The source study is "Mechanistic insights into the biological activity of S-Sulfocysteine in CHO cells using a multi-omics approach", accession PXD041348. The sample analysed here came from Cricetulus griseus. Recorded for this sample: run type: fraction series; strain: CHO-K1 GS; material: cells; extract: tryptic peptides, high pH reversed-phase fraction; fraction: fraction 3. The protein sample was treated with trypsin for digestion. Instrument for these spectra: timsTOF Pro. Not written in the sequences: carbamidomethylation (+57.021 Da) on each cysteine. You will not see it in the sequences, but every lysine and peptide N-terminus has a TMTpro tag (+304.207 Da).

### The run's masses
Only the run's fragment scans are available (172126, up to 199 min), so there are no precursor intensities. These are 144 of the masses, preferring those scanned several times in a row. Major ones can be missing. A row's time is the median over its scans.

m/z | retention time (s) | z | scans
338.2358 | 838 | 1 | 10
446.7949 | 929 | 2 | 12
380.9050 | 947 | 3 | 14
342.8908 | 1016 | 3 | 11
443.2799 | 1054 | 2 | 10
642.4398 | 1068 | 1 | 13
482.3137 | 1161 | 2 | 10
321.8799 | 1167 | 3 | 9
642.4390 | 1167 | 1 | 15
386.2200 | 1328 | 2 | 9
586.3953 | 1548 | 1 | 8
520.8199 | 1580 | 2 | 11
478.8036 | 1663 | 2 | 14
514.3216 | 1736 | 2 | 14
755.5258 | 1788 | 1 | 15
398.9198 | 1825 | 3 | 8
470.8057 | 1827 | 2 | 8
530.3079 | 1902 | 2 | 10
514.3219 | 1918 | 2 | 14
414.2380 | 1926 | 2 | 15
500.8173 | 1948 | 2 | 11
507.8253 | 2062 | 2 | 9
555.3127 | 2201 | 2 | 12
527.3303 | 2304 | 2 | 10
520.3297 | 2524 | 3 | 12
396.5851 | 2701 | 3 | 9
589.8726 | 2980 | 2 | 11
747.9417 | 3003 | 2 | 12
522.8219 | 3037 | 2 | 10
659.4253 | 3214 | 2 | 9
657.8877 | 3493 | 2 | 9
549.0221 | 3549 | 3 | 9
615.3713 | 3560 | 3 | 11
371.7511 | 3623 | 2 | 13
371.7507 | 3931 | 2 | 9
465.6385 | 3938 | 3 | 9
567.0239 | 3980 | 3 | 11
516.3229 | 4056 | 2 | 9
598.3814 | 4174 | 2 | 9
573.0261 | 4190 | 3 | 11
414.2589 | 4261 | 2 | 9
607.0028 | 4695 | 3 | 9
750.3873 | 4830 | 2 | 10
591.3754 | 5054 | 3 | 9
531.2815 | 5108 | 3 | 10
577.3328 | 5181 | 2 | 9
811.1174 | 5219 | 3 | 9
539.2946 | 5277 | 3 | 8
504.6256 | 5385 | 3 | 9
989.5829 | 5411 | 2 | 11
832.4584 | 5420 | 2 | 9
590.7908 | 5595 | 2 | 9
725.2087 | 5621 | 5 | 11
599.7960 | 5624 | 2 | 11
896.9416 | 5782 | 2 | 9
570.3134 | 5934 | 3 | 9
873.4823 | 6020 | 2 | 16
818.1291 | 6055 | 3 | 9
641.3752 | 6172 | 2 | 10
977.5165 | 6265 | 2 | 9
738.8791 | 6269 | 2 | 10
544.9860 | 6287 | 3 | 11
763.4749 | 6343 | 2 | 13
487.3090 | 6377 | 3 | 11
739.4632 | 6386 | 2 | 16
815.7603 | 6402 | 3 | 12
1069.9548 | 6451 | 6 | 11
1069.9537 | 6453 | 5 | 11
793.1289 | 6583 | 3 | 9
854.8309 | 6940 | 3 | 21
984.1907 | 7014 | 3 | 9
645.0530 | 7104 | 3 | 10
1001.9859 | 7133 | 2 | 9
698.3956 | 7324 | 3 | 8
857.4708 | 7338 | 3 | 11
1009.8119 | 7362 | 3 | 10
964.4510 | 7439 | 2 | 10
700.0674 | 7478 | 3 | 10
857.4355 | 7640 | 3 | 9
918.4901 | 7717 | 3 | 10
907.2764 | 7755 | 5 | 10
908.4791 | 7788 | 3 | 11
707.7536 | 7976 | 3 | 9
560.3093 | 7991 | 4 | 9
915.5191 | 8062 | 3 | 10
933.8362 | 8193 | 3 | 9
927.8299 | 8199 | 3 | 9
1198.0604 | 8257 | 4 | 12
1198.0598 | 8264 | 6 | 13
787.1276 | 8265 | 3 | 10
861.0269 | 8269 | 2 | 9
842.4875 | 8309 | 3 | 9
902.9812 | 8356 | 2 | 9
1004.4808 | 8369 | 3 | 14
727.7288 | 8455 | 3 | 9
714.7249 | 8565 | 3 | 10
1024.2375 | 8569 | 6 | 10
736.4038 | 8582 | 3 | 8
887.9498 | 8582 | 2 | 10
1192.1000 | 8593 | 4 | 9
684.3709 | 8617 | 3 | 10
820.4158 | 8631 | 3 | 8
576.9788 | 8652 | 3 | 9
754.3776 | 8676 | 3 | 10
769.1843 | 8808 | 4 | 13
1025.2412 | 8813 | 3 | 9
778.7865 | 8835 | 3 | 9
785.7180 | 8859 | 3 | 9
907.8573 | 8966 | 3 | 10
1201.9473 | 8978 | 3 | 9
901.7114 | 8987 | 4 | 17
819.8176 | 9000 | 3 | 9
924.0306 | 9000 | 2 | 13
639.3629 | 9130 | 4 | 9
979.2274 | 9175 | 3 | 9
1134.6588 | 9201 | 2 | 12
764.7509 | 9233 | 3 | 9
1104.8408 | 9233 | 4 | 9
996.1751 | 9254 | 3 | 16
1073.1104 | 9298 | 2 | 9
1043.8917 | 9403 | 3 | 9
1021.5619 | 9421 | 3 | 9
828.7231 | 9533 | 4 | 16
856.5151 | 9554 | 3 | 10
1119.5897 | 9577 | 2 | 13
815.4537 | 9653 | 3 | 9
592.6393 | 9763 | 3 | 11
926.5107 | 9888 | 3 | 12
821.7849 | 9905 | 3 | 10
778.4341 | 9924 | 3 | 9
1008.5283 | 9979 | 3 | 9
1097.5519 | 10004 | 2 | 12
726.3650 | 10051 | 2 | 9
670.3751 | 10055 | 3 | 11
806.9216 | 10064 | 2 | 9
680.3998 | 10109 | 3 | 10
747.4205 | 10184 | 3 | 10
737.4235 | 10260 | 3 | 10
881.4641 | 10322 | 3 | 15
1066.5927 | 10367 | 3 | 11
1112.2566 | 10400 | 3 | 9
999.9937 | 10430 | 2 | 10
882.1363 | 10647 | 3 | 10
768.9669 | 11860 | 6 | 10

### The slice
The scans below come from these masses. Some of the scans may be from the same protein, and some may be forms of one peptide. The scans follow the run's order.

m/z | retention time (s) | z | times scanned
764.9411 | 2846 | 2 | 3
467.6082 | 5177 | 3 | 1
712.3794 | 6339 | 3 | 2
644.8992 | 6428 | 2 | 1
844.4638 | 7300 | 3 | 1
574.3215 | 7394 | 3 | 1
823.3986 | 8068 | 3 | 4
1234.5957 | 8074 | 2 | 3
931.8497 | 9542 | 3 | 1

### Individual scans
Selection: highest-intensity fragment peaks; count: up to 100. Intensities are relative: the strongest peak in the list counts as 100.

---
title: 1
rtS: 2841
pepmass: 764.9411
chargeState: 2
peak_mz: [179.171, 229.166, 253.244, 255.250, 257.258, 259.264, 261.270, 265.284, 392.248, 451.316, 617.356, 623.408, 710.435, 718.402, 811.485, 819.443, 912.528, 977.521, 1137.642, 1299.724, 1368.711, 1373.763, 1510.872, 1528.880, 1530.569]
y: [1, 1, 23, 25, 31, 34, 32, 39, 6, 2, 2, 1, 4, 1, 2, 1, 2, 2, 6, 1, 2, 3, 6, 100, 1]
Top candidate: SPQTTSATK
Conf.: good
Other candidates: nothing close
Fragment assignments:
392.248: b1
451.316: y1
617.356: b3
623.408: y3
710.435: y4
718.402: b4
811.485: y5
819.443: b5
912.528: y6
977.521: b7
1137.642: y8
1528.880: precursor

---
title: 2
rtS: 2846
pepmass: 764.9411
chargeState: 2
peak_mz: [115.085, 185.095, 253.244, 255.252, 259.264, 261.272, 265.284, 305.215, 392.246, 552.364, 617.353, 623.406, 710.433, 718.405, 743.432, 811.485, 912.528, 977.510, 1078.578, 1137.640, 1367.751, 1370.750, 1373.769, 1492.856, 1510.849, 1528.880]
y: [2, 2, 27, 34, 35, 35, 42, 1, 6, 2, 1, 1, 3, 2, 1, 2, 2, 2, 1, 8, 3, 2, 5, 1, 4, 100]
Same precursor as scan 1 and at about the same time. The peaks in common include scan 1's b3, b4, b7, y3, y4, y5, y6 and y8.
Top candidate: SPQTTSATK
Conf.: good
Other candidates: nothing close
Fragment assignments:
305.215: tag ion
392.246: b1
552.364: y2
617.353: b3
623.406: y3
710.433: y4
718.405: b4
811.485: y5
912.528: y6
977.510: b7
1078.578: b8
1137.640: y8
1528.880: precursor

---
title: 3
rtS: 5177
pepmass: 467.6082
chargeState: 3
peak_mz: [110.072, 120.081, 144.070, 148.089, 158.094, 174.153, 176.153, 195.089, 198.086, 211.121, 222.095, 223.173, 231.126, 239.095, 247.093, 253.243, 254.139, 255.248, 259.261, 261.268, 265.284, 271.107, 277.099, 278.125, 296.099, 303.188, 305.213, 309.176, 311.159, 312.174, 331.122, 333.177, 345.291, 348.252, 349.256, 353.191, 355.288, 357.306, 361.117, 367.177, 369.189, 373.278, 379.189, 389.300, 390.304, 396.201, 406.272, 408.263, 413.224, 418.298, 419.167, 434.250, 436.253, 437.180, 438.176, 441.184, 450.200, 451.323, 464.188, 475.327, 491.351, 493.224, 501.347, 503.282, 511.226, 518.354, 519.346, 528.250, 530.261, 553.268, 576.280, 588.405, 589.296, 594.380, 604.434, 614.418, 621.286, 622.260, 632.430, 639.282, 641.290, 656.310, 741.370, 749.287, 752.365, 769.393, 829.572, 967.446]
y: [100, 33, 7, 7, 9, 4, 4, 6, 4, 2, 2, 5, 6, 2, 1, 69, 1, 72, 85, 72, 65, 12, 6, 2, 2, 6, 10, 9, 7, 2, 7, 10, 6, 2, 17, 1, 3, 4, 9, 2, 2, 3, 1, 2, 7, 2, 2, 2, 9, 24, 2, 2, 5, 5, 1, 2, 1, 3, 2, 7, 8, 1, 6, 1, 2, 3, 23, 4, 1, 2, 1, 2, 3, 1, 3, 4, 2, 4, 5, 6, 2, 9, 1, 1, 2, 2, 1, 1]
Top candidate: LTLLQDTHR
Conf.: firm
Other candidates: nothing close
Fragment assignments:
110.072: Imm-H
158.094: y1-NH3
305.213: tag ion
312.174: y2
390.304: a1
396.201: y3-NH3
413.224: y3
418.298: b1
491.351: a2
511.226: y4-NH3
519.346: b2
528.250: y4
604.434: a3
614.418: b3-H2O
632.430: b3
639.282: y5-NH3
656.310: y5
752.365: y6-NH3
769.393: y6

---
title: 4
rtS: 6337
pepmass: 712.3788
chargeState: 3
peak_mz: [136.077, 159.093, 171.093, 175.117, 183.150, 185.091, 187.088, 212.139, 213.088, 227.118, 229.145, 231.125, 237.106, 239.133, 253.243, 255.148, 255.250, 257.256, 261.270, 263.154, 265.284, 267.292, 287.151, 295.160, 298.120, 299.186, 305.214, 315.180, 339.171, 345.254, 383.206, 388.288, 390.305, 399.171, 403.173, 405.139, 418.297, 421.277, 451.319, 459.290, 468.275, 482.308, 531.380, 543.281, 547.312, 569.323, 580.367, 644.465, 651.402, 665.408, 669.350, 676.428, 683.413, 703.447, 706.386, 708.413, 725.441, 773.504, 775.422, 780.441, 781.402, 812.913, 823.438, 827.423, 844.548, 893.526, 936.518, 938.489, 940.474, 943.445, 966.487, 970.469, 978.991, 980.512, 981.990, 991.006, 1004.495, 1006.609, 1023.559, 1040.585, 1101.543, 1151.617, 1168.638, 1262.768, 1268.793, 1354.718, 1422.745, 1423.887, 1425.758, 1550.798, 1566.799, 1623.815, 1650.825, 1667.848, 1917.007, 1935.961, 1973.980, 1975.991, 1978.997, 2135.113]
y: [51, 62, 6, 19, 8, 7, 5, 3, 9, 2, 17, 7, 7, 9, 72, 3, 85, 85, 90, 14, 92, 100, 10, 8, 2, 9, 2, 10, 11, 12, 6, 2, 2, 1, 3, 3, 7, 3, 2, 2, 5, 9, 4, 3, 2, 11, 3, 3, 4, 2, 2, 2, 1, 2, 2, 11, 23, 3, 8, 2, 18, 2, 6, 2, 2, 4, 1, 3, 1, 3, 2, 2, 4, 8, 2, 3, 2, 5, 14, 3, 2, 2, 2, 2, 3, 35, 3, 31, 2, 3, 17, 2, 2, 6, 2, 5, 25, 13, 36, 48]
Top candidate: YTPDWQSLDSRPLPR
Conf.: firm
Other candidates: nothing close
Fragment assignments:
136.077: Imm-Y
159.093: Imm-W
175.117: y1
255.148: y2-NH3
305.214: tag ion
468.275: b1
482.308: y4
569.323: b2
669.350: y11-NH3(2+)
708.413: y6-NH3
725.441: y6
781.402: b4
823.438: y7-NH3
936.518: y8-NH3
1023.559: y9-NH3
1040.585: y9
1151.617: y10-NH3
1168.638: y10
1354.718: y11
1566.799: y13
1650.825: y14-NH3
1667.848: y14
2135.113: precursor

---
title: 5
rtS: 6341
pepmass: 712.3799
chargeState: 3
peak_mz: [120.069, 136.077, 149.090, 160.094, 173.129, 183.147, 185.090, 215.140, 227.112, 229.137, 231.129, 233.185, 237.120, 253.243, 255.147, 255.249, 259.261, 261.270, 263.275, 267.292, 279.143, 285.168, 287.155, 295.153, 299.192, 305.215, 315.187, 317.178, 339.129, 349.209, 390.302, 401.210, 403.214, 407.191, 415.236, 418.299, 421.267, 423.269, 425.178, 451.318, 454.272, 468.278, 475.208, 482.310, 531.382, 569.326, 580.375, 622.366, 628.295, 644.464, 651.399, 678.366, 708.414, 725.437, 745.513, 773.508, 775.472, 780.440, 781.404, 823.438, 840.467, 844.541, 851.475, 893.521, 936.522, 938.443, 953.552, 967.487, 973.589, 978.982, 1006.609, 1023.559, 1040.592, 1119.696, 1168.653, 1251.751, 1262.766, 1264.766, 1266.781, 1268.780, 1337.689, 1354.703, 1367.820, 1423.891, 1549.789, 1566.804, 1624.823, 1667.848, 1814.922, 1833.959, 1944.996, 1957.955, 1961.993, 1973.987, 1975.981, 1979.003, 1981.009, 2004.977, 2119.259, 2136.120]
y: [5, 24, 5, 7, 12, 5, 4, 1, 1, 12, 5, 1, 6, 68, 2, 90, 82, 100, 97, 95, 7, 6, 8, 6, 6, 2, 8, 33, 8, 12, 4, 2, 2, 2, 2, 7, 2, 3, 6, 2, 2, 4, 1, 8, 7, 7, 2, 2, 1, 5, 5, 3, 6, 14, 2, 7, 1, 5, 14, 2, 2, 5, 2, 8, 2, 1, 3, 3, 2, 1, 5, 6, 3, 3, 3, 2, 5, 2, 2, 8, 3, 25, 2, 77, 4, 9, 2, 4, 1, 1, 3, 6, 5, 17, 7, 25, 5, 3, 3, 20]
Same precursor as scan 4 and at about the same time. The peaks in common include that scan's b2, b4, y4, y6, y9, y10, y13 and y14.
Top candidate: YTPDWQSLDSRPLPR
Conf.: good
Other candidates: nothing close
Fragment assignments:
136.077: Imm-Y
255.147: y2-NH3
305.215: tag ion
468.278: b1
482.310: y4
569.326: b2
708.414: y6-NH3
725.437: y6
781.404: b4
823.438: y7-NH3
840.467: y7
936.522: y8-NH3
953.552: y8
967.487: b5
1023.559: y9-NH3
1040.592: y9
1168.653: y10
1337.689: y11-NH3
1549.789: y13-NH3
1566.804: y13
1667.848: y14

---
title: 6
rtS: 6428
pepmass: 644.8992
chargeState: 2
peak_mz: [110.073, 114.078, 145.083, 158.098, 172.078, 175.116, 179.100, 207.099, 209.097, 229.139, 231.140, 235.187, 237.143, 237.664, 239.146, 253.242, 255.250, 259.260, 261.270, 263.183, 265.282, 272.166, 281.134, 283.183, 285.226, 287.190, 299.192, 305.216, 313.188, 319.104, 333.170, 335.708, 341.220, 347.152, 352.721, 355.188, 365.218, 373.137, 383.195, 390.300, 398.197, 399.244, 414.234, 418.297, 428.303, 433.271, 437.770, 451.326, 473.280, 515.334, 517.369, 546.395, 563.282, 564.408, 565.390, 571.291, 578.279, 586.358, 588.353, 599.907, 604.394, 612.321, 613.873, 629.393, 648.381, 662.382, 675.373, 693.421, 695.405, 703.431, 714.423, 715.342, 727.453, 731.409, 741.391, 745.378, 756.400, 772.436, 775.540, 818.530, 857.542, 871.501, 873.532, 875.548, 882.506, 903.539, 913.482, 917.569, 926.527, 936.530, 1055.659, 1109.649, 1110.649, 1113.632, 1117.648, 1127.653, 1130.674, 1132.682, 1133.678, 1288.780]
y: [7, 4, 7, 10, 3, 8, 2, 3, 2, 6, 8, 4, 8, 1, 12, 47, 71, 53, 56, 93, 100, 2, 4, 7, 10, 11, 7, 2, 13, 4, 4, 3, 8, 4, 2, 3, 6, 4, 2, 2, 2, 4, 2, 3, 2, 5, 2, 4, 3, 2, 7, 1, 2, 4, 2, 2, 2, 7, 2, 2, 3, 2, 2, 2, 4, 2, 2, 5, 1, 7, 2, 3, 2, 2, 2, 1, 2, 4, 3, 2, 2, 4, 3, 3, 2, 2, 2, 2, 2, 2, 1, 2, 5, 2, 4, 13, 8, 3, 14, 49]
Top candidate: LVGELGAAVR
Conf.: tentative
Other candidates: nothing close
Fragment assignments:
175.116: y1
237.143: y5(2+)
390.300: a1
418.297: b1
473.280: y5
517.369: b2
546.395: a3
586.358: y6
703.431: b4
772.436: y8
871.501: y9
873.532: b6
1288.780: precursor

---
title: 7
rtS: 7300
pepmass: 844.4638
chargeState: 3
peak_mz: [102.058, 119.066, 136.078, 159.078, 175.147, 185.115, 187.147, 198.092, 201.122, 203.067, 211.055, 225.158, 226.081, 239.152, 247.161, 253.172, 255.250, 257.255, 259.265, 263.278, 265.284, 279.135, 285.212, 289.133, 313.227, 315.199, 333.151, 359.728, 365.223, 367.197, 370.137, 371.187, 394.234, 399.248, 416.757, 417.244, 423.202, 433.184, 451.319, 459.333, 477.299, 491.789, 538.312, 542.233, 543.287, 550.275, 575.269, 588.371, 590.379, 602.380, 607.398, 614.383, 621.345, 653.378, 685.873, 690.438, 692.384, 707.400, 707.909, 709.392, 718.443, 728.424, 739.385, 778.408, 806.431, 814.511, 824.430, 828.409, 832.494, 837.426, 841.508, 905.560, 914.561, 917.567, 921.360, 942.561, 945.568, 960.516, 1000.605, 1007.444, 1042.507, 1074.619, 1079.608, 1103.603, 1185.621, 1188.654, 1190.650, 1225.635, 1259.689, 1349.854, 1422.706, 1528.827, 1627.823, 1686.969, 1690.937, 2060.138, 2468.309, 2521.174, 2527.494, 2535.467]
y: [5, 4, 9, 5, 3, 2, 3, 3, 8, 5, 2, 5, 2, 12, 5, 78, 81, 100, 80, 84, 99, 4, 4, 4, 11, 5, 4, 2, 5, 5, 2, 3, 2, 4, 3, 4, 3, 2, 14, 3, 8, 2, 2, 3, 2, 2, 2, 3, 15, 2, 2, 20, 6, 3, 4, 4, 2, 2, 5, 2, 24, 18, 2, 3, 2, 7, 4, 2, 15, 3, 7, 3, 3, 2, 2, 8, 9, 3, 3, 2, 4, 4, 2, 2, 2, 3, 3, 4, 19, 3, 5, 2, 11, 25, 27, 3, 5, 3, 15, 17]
Top candidate: TAIQNLENASDQTLNYK
Conf.: good
Other candidates: nothing close
Fragment assignments:
136.078: Imm-Y
451.319: y1
477.299: b2
590.379: b3
614.383: y2
718.443: b4
728.424: y3
832.494: b5
841.508: y4
917.567: a6
942.561: y5
945.568: b6
1074.619: b7
1188.654: b8
1259.689: b9

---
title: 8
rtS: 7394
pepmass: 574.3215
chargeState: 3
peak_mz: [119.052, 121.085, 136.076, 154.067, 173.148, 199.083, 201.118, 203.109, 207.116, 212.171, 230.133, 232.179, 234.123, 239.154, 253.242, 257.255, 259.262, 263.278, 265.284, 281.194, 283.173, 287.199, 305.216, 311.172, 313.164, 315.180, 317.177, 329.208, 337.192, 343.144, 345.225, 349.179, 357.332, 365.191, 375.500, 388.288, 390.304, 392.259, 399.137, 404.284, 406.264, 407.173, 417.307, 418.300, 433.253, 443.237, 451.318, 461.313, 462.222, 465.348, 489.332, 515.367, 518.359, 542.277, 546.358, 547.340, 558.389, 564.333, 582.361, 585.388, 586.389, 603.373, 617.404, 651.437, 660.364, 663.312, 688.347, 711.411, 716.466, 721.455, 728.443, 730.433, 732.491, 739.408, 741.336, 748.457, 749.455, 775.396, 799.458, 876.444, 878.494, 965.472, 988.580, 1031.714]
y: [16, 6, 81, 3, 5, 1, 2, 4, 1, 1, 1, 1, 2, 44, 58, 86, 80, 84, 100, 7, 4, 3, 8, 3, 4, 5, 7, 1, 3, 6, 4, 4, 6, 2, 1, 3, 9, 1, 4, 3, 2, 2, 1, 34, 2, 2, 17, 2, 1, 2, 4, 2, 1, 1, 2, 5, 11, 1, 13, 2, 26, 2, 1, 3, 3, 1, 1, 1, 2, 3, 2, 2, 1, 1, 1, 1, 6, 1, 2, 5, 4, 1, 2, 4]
Top candidate: IPAYENFMK
Conf.: firm
Other candidates: nothing close
Fragment assignments:
136.076: Imm-Y
283.173: y2-NH3(2+)
305.216: tag ion
390.304: a1
418.300: b1
451.318: y1
558.389: a3
582.361: y2
586.389: b3
721.455: a4
749.455: b4
878.494: b5
Further peaks fit a co-eluting peptide: IANLQTDLSDGLR, charge 3, m/z 573.99; its peaks: y3 345.225, y6 660.364, b4 716.466, y7 775.396, y8 876.444

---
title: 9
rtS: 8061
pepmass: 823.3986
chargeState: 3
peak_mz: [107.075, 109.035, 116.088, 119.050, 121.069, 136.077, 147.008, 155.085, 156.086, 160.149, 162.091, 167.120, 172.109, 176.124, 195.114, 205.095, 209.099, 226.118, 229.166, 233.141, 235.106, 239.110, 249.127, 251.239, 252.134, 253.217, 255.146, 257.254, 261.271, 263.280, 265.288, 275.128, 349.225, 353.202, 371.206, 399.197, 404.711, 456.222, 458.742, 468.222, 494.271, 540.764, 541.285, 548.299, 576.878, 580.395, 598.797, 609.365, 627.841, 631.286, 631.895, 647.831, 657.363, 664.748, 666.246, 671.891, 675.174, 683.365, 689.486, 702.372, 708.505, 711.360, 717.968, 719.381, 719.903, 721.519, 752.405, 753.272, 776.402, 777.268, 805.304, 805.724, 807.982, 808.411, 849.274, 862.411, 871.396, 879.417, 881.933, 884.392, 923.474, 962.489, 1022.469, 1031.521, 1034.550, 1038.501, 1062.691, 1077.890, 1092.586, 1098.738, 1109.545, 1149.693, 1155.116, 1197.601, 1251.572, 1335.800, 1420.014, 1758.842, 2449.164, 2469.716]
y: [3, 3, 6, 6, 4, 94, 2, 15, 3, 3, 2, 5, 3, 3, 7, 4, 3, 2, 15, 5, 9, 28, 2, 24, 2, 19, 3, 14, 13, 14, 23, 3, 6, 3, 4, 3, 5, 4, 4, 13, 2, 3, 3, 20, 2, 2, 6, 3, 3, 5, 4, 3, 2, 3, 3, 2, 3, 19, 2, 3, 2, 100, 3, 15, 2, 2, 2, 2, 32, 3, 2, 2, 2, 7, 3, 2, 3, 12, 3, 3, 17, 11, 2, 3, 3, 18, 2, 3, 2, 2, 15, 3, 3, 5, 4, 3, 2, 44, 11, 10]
Top candidate: ENYPPGFSYADFGPQFTAR
Conf.: firm
Other candidates: nothing close
Fragment assignments:
136.077: Imm-Y
195.114: int(PP)
205.095: int(GF)
226.118: int(PQ)
235.106: int(FS)
252.134: int(PPG)
494.271: y4
548.299: b2
683.365: a3
711.360: b3
719.381: y6
776.402: y7
808.411: b4
879.417: y16(2+)
923.474: y8
962.489: b6
1038.501: y9
1109.545: b7

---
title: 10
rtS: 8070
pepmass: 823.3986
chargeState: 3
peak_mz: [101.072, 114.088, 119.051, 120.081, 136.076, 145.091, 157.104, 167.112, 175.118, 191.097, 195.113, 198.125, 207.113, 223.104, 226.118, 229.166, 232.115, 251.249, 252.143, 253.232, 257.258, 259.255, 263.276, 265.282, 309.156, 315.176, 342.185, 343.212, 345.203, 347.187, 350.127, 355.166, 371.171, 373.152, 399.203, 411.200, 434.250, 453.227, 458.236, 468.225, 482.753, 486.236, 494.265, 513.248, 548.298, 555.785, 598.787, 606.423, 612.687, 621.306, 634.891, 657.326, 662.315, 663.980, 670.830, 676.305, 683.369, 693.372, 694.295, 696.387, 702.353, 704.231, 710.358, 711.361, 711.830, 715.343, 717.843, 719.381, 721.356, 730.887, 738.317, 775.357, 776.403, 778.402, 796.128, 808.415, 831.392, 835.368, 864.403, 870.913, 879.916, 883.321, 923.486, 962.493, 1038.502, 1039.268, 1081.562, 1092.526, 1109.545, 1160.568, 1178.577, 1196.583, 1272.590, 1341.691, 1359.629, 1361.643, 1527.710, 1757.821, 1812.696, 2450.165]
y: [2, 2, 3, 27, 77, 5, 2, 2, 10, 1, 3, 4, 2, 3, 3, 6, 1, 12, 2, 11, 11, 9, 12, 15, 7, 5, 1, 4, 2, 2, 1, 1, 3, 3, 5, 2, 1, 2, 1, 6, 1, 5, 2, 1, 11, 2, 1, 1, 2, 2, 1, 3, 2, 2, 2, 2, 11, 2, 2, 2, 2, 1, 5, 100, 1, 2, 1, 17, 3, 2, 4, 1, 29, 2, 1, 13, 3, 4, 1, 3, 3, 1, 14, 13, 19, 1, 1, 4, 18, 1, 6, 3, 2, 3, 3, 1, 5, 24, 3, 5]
Same precursor as scan 9 and at about the same time. Shared peaks include scan 9's b4, b6, b7, y4, y6, y7, y8 and y9.
Top candidate: ENYPPGFSYADFGPQFTAR
Conf.: firm
Other candidates: nothing close
Fragment assignments:
101.072: Imm-Q
120.081: Imm-F
136.076: Imm-Y
175.118: y1
195.113: int(PP)
198.125: int(PQ-CO)
226.118: int(PQ)
399.203: int(PPGF)
434.250: b1
453.227: y8-H2O(2+)
486.236: int(PPGFS)
494.265: y4
548.298: b2
683.369: a3
702.353: y6-NH3
711.361: b3
719.381: y6
776.403: y7
808.415: b4
870.913: y16-NH3(2+)
923.486: y8
962.493: b6
1038.502: y9
1081.562: a7
1092.526: b7-NH3
1109.545: b7
1178.577: b8-H2O
1196.583: b8
1272.590: y11
1359.629: b9
1527.710: b11-H2O
1757.821: y16

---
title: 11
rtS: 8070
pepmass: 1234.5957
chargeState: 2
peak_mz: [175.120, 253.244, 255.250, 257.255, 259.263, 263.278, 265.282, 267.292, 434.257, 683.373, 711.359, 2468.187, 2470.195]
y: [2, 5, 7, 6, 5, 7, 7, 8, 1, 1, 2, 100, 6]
The same neutral mass as scan 10, at another charge and at about the same time. Shared peaks include scan 10's b1, b3 and y1.
Top candidate: ENYPPGFSYADFGPQFTAR
Conf.: tentative
Other candidates: nothing close
Fragment assignments:
175.120: y1
434.257: b1
683.373: a3
711.359: b3
2468.187: precursor

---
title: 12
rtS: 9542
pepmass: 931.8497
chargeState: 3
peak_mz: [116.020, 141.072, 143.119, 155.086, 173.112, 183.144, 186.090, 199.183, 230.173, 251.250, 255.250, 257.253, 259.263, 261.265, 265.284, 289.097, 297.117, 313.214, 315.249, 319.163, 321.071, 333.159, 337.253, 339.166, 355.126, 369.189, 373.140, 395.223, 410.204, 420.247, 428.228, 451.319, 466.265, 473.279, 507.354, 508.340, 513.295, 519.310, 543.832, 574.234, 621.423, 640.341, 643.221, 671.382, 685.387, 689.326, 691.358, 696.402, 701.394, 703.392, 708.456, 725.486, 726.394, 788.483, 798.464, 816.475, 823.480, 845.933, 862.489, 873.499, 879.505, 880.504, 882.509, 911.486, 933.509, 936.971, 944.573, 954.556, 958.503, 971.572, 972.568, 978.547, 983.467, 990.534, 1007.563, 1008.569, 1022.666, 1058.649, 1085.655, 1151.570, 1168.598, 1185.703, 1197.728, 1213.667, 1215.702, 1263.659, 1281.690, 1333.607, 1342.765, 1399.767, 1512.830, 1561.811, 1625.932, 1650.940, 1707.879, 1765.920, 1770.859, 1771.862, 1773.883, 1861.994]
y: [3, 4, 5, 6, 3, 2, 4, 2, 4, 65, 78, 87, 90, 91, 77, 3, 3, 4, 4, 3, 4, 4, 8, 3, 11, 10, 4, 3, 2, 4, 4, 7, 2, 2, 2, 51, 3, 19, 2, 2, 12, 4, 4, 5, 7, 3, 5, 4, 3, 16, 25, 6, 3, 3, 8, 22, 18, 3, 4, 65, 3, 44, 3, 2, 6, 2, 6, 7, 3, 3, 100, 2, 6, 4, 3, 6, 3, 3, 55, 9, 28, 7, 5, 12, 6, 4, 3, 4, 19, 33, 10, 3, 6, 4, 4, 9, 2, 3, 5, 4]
Top candidate: DVPSLGVLQEGLLCQGDSLGK
Conf.: firm
Other candidates: nothing close
Fragment assignments:
289.097: int(CQ)
420.247: b1
451.319: y1
508.340: y2
519.310: b2
621.423: y3
685.387: b4-H2O
703.392: b4
708.456: y4
726.394: y11(2+)
788.483: a5
798.464: b5-H2O
816.475: b5
823.480: y5
845.933: y13-H2O(2+)
862.489: y6-H2O
873.499: b6
880.504: y6
911.486: y14(2+)
944.573: a7
954.556: b7-H2O
972.568: b7
1008.569: y7
1085.655: b8
1151.570: y8-NH3
1168.598: y8
1263.659: y9-H2O
1281.690: y9
1342.765: b10
1399.767: b11
1625.932: b13

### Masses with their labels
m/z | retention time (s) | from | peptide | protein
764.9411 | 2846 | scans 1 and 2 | SPQTTSATK | Fuca1
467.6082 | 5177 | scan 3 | LTLLQDTHR | Gcfc2
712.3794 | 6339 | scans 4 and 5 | YTPDWQSLDSRPLPR | Fuca1
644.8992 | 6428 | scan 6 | LVGELGAAVR (only a guess) | Fuca1, if the peptide is right
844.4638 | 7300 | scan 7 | TAIQNLENASDQTLNYK | Gcfc2
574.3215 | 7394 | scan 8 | IPAYENFMK | Fuca1
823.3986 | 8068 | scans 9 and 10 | ENYPPGFSYADFGPQFTAR | Fuca1
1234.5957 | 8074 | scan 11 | ENYPPGFSYADFGPQFTAR (uncertain) | Fuca1, if the peptide is right
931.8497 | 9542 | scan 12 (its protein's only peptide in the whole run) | DVPSLGVLQEGLLCQGDSLGK | Bromodomain adjacent to zinc finger domain protein 2A (G3HRN1) (rests on one peptide)

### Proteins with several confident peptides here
- Scans 1, 2, 4, 5, 8, 9 and 10: 4 peptides of Alpha-L-fucosidase (Fuca1, G3HMV7). These scans cover residues 33-47, 82-109 and 408-416 of its 462 residues. Scans 6 and 11 may belong here too.
- Scans 3 and 7: 2 peptides of GC-rich sequence DNA-binding factor 2 isoform X1 (Gcfc2, A0A9J7GFZ5). These scans cover residues 275-283 and 301-317 of its 776 residues.